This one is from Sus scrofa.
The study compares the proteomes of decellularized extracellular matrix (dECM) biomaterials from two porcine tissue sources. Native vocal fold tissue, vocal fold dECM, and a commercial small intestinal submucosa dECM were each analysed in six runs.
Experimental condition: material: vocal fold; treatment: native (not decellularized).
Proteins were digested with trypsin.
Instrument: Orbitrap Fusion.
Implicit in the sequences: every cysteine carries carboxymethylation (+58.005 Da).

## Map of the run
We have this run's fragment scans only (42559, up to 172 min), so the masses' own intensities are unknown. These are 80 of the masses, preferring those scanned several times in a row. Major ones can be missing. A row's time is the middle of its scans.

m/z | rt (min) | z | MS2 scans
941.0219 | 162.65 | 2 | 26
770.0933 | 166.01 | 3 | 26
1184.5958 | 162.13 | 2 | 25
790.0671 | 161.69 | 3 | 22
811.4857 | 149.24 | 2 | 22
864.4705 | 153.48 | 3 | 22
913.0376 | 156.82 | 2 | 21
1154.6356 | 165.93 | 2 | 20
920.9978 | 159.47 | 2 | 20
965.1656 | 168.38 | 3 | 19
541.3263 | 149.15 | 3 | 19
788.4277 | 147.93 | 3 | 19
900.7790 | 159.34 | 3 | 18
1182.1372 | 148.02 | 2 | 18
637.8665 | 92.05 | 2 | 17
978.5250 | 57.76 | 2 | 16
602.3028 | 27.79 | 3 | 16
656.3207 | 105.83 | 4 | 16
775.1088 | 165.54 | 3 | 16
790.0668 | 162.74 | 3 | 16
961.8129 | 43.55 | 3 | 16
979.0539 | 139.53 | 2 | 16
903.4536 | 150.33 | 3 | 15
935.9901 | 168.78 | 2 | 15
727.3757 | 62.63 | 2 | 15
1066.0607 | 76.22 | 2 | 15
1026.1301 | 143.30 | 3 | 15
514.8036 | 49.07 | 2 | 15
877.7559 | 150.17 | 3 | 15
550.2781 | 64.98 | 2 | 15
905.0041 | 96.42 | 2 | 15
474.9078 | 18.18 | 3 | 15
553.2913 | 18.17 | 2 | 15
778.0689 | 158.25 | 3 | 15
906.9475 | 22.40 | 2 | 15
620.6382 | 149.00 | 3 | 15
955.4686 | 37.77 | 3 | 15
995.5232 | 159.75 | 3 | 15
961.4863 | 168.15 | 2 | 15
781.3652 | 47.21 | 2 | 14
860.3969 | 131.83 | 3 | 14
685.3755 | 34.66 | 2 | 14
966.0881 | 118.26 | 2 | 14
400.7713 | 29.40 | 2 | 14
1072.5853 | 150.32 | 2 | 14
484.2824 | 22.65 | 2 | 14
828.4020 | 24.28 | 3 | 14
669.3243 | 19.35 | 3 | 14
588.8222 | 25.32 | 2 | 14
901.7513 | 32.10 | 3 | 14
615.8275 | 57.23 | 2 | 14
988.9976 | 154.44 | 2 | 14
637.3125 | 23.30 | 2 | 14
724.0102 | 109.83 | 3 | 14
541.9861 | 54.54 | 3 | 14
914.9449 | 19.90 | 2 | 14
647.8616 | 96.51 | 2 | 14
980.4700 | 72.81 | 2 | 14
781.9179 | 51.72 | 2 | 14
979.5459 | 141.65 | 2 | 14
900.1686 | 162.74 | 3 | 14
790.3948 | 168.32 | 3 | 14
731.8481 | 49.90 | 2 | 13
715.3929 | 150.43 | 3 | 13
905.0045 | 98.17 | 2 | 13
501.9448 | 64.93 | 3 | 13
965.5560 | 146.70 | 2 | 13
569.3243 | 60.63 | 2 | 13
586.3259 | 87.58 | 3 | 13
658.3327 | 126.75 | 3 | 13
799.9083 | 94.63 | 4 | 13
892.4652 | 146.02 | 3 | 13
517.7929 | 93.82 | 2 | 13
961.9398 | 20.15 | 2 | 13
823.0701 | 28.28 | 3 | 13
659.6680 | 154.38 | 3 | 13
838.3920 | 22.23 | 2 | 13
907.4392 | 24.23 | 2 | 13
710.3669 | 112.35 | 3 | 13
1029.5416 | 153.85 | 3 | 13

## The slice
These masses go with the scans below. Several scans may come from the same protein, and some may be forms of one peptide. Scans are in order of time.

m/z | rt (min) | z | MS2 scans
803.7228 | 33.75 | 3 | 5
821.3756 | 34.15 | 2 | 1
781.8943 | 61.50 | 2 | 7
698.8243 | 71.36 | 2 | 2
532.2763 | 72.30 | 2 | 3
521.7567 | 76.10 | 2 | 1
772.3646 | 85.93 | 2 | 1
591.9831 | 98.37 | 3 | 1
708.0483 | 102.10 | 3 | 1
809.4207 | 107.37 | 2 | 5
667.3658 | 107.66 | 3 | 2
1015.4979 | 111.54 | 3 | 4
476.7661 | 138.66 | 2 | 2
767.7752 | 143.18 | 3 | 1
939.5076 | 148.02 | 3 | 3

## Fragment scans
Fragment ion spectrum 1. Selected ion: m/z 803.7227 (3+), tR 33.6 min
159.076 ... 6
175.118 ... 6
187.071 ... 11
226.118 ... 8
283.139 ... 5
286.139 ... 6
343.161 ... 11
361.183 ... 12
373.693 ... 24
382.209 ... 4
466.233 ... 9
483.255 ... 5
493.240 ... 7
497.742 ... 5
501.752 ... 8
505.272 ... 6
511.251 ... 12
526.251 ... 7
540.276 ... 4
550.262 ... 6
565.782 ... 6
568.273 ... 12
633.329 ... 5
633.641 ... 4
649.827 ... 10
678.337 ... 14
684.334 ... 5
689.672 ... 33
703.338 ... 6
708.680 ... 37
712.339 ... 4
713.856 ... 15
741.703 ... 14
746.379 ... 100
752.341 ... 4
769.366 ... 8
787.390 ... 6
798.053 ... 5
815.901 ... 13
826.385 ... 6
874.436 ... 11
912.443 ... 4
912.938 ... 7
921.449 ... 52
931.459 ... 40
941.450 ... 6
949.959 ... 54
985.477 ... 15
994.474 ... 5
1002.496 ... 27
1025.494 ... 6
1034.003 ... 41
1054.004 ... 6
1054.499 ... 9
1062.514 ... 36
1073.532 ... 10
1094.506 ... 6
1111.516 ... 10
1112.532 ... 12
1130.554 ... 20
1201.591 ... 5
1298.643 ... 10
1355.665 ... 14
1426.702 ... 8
Putative peptide: none found

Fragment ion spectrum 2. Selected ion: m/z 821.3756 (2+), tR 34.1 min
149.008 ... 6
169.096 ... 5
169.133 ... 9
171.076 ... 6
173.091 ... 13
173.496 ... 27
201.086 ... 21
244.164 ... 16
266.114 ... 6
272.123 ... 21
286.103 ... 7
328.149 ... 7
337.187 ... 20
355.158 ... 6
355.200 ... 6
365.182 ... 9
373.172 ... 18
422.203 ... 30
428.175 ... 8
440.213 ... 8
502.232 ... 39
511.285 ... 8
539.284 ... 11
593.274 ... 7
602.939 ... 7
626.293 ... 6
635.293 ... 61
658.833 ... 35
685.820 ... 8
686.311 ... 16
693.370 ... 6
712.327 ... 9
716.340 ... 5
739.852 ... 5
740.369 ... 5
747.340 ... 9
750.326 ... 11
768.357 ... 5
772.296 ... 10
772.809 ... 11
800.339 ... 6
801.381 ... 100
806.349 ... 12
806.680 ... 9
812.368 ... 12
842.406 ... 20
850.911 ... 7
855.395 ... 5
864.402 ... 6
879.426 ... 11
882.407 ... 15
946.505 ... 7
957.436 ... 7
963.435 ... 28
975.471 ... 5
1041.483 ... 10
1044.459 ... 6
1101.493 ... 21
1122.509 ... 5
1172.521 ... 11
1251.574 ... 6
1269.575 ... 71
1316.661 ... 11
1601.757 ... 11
Putative peptide: AEATPAGSDGPSVPCPK (confidence 0.99)
From: Procollagen C-endopeptidase enhancer 1 (A0A8D1G8D9)
Marked peaks:
244.164: y_2
502.232: y_4
842.406: y_8
957.436: y_9
1044.459: y_10
1101.493: y_11
1172.521: y_12
1269.575: y_13
635.293: y_13++
685.820: y_14++
201.086: b_2
272.123: b_3
373.172: b_4
800.339: b_9
768.357: y_7-NH3
1251.574: y_13-H2O
626.293: y_13-H2O++
712.327: y_15-H2O++
355.158: b_4-H2O
1122.509: b_13-H2O
173.091: a_2
812.368: p-H2O++
169.096: PA internal
428.175: PAGSD internal

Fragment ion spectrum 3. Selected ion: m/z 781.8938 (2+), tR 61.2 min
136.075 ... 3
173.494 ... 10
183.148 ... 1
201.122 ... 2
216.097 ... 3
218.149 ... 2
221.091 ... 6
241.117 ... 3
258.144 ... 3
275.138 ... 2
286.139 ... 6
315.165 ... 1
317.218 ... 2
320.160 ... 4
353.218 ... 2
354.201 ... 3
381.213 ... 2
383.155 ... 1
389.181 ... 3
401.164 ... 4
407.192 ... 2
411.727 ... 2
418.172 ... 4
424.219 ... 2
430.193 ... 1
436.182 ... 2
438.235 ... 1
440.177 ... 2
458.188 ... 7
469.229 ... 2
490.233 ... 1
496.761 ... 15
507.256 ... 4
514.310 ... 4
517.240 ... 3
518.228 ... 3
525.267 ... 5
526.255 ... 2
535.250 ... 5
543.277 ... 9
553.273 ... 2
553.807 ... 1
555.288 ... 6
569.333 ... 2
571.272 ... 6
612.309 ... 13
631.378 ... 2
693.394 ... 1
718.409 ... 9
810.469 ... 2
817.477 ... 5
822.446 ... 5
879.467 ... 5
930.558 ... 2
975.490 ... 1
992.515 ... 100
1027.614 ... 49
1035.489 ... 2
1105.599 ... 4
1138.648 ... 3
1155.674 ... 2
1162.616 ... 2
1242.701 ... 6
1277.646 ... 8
Putative peptide: none found

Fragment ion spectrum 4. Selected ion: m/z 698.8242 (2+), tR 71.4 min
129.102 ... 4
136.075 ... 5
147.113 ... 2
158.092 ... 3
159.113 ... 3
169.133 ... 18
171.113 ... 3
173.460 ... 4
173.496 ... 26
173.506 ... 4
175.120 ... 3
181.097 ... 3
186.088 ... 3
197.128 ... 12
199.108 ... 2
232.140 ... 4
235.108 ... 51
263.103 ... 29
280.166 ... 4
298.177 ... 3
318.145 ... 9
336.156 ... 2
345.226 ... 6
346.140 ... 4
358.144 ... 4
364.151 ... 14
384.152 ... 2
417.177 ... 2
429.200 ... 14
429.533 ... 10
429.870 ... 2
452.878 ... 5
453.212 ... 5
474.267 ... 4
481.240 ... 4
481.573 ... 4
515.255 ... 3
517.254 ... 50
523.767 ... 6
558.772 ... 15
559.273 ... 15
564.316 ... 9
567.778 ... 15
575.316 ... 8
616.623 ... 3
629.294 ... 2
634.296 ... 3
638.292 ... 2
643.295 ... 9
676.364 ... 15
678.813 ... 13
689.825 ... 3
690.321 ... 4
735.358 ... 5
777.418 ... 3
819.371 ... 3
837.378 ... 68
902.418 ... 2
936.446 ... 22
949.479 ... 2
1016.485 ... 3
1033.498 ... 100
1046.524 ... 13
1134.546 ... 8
Putative peptide: DFTPVCTTELGR (confidence 0.99)
From: Peroxiredoxin-6 (PRDX6, Q9TSX9)
Marked peaks:
175.120: y_1
232.140: y_2
345.226: y_3
474.267: y_4
575.316: y_5
676.364: y_6
837.378: y_7
936.446: y_8
1033.498: y_9
517.254: y_9++
1134.546: y_10
567.778: y_10++
263.103: b_2
364.151: b_3
158.092: y_1-NH3
819.371: y_7-H2O
558.772: y_10-H2O++
346.140: b_3-H2O
235.108: a_2
336.156: a_3
689.825: p-H2O++
169.133: PV-CO internal
171.113: LG internal
181.097: TP-H2O internal
197.128: PV internal
199.108: TP internal
280.166: TPV-H2O internal
298.177: TPV internal
358.144: PVC internal
559.273: y_10-H2O++ iso1
690.321: p-H2O++ iso1

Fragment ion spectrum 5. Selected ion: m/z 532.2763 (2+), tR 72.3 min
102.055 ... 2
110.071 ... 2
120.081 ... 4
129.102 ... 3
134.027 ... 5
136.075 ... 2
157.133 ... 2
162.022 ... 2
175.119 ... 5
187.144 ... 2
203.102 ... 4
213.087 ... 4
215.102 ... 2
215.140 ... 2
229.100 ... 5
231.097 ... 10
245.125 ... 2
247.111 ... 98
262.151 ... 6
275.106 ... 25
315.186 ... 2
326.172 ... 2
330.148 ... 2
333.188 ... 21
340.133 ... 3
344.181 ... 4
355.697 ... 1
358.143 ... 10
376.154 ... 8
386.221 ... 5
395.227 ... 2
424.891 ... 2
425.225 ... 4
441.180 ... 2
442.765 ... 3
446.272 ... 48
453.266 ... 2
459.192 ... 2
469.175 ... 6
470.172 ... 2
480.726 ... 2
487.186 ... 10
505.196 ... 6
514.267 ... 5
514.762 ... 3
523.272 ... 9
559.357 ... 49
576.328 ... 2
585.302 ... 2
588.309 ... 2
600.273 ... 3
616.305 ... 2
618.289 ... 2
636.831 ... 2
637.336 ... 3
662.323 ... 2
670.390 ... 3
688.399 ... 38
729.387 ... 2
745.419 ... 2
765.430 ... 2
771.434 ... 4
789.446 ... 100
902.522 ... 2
Putative peptide: CLTEILASR (confidence 0.99)
From: a variant or close relative of Annexin (A0A8D1TFV6)
Marked peaks:
175.119: y_1
262.151: y_2
333.188: y_3
446.272: y_4
559.357: y_5
688.399: y_6
789.446: y_7
395.227: y_7++
902.522: y_8
275.106: b_2
376.154: b_3
505.196: b_4
245.125: y_2-NH3
670.390: y_6-H2O
771.434: y_7-H2O
386.221: y_7-H2O++
442.765: y_8-H2O++
358.143: b_3-H2O
487.186: b_4-H2O
600.273: b_5-H2O
134.027: a_1
247.111: a_2
523.272: p-H2O++
187.144: LT-CO internal
203.102: TE-CO internal
213.087: TE-H2O internal
215.140: LT internal
231.097: TE internal
326.172: LTE-H2O internal
344.181: LTE internal
102.055: immonium E

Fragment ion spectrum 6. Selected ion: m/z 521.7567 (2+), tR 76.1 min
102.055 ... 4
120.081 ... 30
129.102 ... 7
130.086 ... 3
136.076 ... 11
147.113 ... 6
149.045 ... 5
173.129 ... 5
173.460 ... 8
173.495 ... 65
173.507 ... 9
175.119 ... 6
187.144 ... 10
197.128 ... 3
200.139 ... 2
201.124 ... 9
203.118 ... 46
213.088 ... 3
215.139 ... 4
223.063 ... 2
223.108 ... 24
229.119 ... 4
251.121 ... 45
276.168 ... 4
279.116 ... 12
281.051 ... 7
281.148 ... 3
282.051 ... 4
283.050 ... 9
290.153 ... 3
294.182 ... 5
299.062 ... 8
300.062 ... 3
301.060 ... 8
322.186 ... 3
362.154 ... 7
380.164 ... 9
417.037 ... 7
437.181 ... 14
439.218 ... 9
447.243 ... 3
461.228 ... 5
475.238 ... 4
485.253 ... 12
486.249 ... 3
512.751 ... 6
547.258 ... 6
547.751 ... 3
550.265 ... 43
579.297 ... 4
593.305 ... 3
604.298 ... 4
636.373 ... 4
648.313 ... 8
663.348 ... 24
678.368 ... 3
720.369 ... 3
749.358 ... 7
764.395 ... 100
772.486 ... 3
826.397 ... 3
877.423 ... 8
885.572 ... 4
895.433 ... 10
Putative peptide: FMTILCTR (confidence 0.99)
From: Annexin (A0A8D1TFV6)
Marked peaks:
175.119: y_1
276.168: y_2
437.181: y_3
550.265: y_4
663.348: y_5
764.395: y_6
895.433: y_7
279.116: b_2
380.164: b_3
877.423: y_7-H2O
439.218: y_7-H2O++
362.154: b_3-H2O
475.238: b_4-H2O
251.121: a_2
512.751: p-H2O++
187.144: TI-CO internal
197.128: TI-H2O internal
215.139: TI internal
120.081: immonium F

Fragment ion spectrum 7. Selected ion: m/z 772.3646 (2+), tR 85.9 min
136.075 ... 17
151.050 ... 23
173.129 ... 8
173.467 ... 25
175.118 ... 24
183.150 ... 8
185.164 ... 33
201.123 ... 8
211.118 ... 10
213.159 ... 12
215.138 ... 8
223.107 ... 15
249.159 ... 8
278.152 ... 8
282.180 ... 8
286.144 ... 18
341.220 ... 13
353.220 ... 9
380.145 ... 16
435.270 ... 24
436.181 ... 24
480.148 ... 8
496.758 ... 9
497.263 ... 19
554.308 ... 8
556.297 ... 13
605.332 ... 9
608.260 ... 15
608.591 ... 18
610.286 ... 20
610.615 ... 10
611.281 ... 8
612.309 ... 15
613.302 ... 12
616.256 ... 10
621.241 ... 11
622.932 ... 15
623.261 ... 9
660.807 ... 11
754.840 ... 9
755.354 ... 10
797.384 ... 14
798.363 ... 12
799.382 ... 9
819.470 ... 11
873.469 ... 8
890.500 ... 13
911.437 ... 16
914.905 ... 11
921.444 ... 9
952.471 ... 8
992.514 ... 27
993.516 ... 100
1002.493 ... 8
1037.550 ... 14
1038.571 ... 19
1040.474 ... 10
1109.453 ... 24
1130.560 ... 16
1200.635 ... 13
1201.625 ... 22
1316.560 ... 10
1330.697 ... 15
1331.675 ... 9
Putative peptide: ARFEELCSDLFR (confidence 0.90)
From: Heat shock 70 kDa protein 1B (HSPA1B, Q6S4N2) (or a close relative)
Marked peaks:
175.118: y_1
435.270: y_3
911.437: y_7
1040.474: y_8
1316.560: y_10
1109.453: b_9
211.118: b_2-NH3

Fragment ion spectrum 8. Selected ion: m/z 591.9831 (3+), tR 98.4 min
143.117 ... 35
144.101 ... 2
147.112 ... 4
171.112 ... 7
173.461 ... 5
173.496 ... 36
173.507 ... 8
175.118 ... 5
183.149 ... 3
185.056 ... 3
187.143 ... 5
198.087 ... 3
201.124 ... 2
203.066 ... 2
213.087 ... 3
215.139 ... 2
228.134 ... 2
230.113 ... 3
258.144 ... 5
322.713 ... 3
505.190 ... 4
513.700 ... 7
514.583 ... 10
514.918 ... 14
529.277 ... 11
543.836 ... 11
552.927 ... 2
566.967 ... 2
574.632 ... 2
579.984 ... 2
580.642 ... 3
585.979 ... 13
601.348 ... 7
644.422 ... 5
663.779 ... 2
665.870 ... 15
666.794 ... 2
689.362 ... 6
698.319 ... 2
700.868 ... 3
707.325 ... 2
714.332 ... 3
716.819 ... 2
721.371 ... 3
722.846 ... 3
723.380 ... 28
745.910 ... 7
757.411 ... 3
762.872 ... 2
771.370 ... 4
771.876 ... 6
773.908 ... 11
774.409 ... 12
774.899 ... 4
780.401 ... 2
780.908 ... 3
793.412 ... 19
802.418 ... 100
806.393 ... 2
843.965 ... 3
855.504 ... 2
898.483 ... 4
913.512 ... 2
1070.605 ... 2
Putative peptide: GLGTDEDTIIDIVTRR (confidence 0.99)
From: Annexin (A0A8D1TFV6)
Marked peaks:
175.118: y_1
644.422: y_5
322.713: y_5++
543.836: y_9++
601.348: y_10++
665.870: y_11++
723.380: y_12++
773.908: y_13++
802.418: y_14++
171.112: b_2
228.134: b_3
855.504: y_7-NH3
793.412: y_14-H2O++
143.117: a_2
585.979: p-H2O+++
187.143: TI-CO internal
201.124: VT internal
215.139: TI internal
774.409: y_13++ iso1

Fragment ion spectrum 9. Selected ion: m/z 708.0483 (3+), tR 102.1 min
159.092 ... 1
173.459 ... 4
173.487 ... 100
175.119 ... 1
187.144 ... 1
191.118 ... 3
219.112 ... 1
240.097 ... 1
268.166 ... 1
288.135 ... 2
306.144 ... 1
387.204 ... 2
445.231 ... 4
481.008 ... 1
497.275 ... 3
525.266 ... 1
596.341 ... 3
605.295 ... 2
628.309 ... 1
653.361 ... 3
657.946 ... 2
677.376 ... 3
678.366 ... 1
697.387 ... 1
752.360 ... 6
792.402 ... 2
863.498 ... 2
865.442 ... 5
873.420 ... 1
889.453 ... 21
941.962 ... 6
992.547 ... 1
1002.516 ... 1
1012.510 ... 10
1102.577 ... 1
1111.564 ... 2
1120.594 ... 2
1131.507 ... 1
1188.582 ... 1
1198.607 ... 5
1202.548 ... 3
Putative peptide: SPAVAAVGPIEQLPDFNQIR (confidence 0.99)
From: Mitochondrial-processing peptidase subunit beta (A0A480YU03)
Marked peaks:
175.119: y_1
677.376: y_5
792.402: y_6
889.453: y_7
445.231: y_7++
497.275: b_6
596.341: b_7
653.361: b_8
863.498: b_10
992.547: b_11
1120.594: b_12
1102.577: b_12-H2O
268.166: PAV internal

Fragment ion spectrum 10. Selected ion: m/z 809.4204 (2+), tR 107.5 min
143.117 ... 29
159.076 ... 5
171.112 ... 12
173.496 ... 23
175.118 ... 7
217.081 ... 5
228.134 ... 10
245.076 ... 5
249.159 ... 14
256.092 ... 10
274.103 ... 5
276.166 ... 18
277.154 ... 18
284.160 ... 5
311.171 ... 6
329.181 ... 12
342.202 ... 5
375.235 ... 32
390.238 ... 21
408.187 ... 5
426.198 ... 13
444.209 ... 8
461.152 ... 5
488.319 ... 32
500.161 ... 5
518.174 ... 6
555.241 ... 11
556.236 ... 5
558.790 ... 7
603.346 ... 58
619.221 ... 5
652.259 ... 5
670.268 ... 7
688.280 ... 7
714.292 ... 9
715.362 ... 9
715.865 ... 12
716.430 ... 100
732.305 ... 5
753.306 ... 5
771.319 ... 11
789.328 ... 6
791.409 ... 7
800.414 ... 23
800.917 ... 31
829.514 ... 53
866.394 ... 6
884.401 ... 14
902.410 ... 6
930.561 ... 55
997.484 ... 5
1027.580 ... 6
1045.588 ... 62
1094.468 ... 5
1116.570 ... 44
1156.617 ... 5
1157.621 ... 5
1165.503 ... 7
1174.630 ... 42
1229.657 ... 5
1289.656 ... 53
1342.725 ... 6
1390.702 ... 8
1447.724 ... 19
Relative to scan 8, the neutral mass is about 156.10 Da lighter. Recurring here: that scan's b_2, b_3 and y_1. Moved by the same mass: that scan's y_5 to 488.319 (y_4 here).
Putative peptide: GLGTDEDTIIDIVTR (confidence 0.99)
From: Annexin (A0A8D1TFV6)
Marked peaks:
175.118: y_1
276.166: y_2
375.235: y_3
488.319: y_4
603.346: y_5
716.430: y_6
829.514: y_7
930.561: y_8
1045.588: y_9
1174.630: y_10
1289.656: y_11
1390.702: y_12
1447.724: y_13
171.112: b_2
228.134: b_3
329.181: b_4
444.209: b_5
688.280: b_7
789.328: b_8
902.410: b_9
1027.580: y_9-H2O
1156.617: y_10-H2O
715.362: y_13-H2O++
311.171: b_4-H2O
426.198: b_5-H2O
555.241: b_6-H2O
670.268: b_7-H2O
771.319: b_8-H2O
884.401: b_9-H2O
997.484: b_10-H2O
143.117: a_2
800.414: p-H2O++
159.076: GT internal
217.081: TD internal
245.076: DE internal
256.092: GTD-H2O internal
274.103: GTD internal
342.202: IID internal
461.152: TDED internal
715.865: y_13-H2O++ iso1
800.917: p-H2O++ iso1
1157.621: y_10-H2O iso1

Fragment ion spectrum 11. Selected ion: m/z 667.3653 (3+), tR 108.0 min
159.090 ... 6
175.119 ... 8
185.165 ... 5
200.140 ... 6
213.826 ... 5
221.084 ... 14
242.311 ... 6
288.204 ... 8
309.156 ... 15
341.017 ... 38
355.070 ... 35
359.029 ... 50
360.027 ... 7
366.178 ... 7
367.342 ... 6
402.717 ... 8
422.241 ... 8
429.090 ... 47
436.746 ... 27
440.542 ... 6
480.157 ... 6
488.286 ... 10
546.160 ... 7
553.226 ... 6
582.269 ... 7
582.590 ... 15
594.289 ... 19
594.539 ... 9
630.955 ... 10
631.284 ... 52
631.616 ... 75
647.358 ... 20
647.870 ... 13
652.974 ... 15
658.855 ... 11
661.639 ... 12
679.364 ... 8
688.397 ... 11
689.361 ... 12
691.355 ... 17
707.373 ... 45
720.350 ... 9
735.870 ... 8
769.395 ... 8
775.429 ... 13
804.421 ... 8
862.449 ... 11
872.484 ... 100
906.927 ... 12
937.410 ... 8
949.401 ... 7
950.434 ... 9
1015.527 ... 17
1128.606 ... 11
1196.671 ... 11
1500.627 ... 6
Putative peptide: unassigned

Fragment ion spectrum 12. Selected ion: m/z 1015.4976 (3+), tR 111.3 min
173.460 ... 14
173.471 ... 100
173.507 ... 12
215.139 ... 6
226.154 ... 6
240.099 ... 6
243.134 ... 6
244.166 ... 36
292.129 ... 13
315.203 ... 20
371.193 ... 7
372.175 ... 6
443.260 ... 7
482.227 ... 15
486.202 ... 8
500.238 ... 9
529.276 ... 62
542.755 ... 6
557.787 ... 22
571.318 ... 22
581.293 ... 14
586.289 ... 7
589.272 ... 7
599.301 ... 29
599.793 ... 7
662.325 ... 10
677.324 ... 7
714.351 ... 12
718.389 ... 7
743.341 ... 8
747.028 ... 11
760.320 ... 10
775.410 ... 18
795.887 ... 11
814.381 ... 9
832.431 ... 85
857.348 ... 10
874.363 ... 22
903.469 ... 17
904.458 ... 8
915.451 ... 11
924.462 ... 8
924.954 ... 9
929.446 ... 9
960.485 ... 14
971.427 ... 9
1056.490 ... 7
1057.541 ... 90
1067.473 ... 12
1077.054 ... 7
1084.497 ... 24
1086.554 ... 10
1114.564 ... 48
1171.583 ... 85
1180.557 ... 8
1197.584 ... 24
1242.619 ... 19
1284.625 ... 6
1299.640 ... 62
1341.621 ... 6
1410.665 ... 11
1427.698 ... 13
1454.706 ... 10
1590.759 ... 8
Putative peptide: ELEQVCNPIISGLYQGAGGPGAGGFGAQAPK (confidence 0.99)
From: Heat shock 70 kDa protein 1B (HSPA1B, Q6S4N2)
Marked peaks:
244.166: y_2
315.203: y_3
443.260: y_4
571.318: y_6
718.389: y_7
775.410: y_8
832.431: y_9
903.469: y_10
960.485: y_11
1057.541: y_12
529.276: y_12++
1114.564: y_13
557.787: y_13++
1171.583: y_14
586.289: y_14++
1242.619: y_15
1299.640: y_16
1427.698: y_17
714.351: y_17++
1590.759: y_18
795.887: y_18++
924.462: y_21++
243.134: b_2
372.175: b_3
500.238: b_4
599.301: b_5
760.320: b_6
874.363: b_7
971.427: b_8
1084.497: b_9
1197.584: b_10
1284.625: b_11
1341.621: b_12
1454.706: b_13
226.154: y_2-H2O
1410.665: y_17-NH3
915.451: y_21-H2O++
1077.054: y_24-H2O++
482.227: b_4-H2O
581.293: b_5-H2O
857.348: b_7-NH3
1067.473: b_9-NH3
1180.557: b_10-NH3
215.139: a_2
292.129: YQ internal
371.193: LEQ internal
486.202: CNPI internal

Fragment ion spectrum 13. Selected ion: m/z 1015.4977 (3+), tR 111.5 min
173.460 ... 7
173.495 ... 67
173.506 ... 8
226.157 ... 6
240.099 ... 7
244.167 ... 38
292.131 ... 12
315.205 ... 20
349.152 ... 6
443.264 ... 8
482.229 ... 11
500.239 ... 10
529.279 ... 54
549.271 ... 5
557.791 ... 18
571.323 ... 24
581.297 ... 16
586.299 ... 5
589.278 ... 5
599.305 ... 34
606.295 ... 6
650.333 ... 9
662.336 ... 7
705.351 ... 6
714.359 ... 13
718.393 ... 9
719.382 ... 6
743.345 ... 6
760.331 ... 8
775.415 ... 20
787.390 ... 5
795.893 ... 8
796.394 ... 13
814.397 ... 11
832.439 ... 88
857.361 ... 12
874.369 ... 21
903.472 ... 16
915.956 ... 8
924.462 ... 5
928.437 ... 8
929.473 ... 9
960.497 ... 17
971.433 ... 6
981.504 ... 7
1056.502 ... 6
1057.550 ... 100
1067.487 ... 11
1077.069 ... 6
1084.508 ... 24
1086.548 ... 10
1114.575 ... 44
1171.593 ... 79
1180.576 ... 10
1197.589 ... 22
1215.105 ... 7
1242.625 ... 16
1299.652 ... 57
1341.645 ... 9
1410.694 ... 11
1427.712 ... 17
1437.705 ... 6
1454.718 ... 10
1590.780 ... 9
Same precursor as scan 12 and at about the same time. Recurring here: scan 12's y_14++, y_15, y_16, y_17, y_17++, y_18, y_18++ and y_21++.
Putative peptide: ELEQVCNPIISGLYQGAGGPGAGGFGAQAPK (confidence 0.99)
From: Heat shock 70 kDa protein 1B (HSPA1B, Q6S4N2)
Marked peaks:
244.167: y_2
315.205: y_3
443.264: y_4
571.323: y_6
718.393: y_7
775.415: y_8
832.439: y_9
903.472: y_10
960.497: y_11
1057.550: y_12
529.279: y_12++
1114.575: y_13
557.791: y_13++
1171.593: y_14
586.299: y_14++
1242.625: y_15
1299.652: y_16
650.333: y_16++
1427.712: y_17
714.359: y_17++
1590.780: y_18
795.893: y_18++
924.462: y_21++
500.239: b_4
599.305: b_5
760.331: b_6
874.369: b_7
1084.508: b_9
1197.589: b_10
1341.645: b_12
1454.718: b_13
226.157: y_2-H2O
549.271: y_13-NH3++
1410.694: y_17-NH3
915.956: y_21-NH3++
1077.069: y_24-H2O++
482.229: b_4-H2O
581.297: b_5-H2O
1067.487: b_9-NH3
1180.576: b_10-NH3
1437.705: b_13-NH3
292.131: YQ internal
349.152: YQG internal
796.394: y_18++ iso1

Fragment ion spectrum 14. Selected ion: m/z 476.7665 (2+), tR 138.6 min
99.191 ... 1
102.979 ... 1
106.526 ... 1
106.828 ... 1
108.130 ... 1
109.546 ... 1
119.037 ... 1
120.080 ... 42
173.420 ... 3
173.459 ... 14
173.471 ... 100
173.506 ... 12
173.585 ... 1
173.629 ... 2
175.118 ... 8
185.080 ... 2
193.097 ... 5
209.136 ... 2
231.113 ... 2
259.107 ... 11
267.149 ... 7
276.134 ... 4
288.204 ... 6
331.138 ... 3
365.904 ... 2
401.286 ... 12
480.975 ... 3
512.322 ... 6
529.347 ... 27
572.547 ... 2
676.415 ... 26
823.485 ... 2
Putative peptide: [Acetyl]-SFFQLLR (confidence 0.99)
From: Normal mucosa of esophagus-specific gene 1 protein (A0A8D1GCT8)
Marked peaks:
175.118: y_1
288.204: y_2
401.286: y_3
529.347: y_4
676.415: y_5
823.485: y_6
512.322: y_4-NH3
259.107: b_2-H2O
276.134: FQ internal
120.080: immonium F

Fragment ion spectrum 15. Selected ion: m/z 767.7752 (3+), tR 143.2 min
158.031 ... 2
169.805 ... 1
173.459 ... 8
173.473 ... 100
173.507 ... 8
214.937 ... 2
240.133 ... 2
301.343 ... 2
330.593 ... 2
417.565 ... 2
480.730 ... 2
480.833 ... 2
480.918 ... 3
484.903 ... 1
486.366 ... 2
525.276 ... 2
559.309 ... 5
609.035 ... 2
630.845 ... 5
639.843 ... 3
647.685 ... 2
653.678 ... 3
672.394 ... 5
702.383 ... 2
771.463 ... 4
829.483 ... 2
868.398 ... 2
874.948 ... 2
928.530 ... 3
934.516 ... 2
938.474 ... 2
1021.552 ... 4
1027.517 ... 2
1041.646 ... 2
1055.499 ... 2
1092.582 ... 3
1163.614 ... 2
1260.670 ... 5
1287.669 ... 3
Putative peptide: VGVPVSYLLIPAASYVLPEVSK (confidence 0.90)
From: Translation initiation factor eIF2B subunit delta (A0A480YH90)
Marked peaks:
559.309: y_5
672.394: y_6
771.463: y_7
934.516: y_8
1021.552: y_9
1092.582: y_10
1163.614: y_11
1260.670: y_12
630.845: y_12++
702.383: b_7
1041.646: b_10

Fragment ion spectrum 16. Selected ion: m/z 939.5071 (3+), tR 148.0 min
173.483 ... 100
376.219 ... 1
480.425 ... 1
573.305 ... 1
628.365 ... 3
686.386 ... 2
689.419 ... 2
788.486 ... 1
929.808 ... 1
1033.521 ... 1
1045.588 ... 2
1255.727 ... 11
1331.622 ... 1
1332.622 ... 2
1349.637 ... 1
Putative peptide: NPTLFIFAENDSVIPLEQVSLLTQK (confidence 0.90)
From: Carboxymethylenebutenolidase homolog (A0A480VUT1)
Marked peaks:
376.219: y_3
689.419: y_6
788.486: y_7
1045.588: y_9
1255.727: y_11
628.365: y_11++
573.305: b_5
686.386: b_6
1349.637: b_12
1331.622: b_12-H2O
1332.622: b_12-H2O iso1

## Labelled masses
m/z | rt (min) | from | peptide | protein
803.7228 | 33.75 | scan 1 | unassigned | -
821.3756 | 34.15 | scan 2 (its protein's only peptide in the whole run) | AEATPAGSDGPSVPCPK | Procollagen C-endopeptidase enhancer 1 (A0A8D1G8D9) (rests on one peptide)
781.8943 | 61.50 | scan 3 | unassigned | -
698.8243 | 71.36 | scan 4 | DFTPVCTTELGR | PRDX6
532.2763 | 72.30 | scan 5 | CLTEILASR | a variant or close relative of Annexin (A0A8D1TFV6)
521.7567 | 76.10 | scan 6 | FMTILCTR | Annexin (A0A8D1TFV6)
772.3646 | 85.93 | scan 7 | ARFEELCSDLFR | HSPA1B (or a close relative)
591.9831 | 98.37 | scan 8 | GLGTDEDTIIDIVTRR | Annexin (A0A8D1TFV6)
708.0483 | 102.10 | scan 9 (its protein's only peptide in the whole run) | SPAVAAVGPIEQLPDFNQIR | Mitochondrial-processing peptidase subunit beta (A0A480YU03) (rests on one peptide)
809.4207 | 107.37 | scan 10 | GLGTDEDTIIDIVTR | Annexin (A0A8D1TFV6)
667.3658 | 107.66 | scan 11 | unassigned | -
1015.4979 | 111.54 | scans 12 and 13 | ELEQVCNPIISGLYQGAGGPGAGGFGAQAPK | HSPA1B
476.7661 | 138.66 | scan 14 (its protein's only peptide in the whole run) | [Acetyl]-SFFQLLR | Normal mucosa of esophagus-specific gene 1 protein (A0A8D1GCT8) (rests on one peptide)
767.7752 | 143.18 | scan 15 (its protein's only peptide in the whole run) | VGVPVSYLLIPAASYVLPEVSK | Translation initiation factor eIF2B subunit delta (A0A480YH90) (rests on one peptide)
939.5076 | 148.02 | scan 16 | NPTLFIFAENDSVIPLEQVSLLTQK | Carboxymethylenebutenolidase homolog (A0A480VUT1)

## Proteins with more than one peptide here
- Scans 5, 6, 8 and 10: 4 peptides of Annexin (A0A8D1TFV6) or of its close relatives.
- Scans 7, 12 and 13: 2 peptides of Heat shock 70 kDa protein 1B (HSPA1B, Q6S4N2). These scans cover residues 300-311 and 598-628 of its 641 residues. 1 of the peptides could also come from a close relative.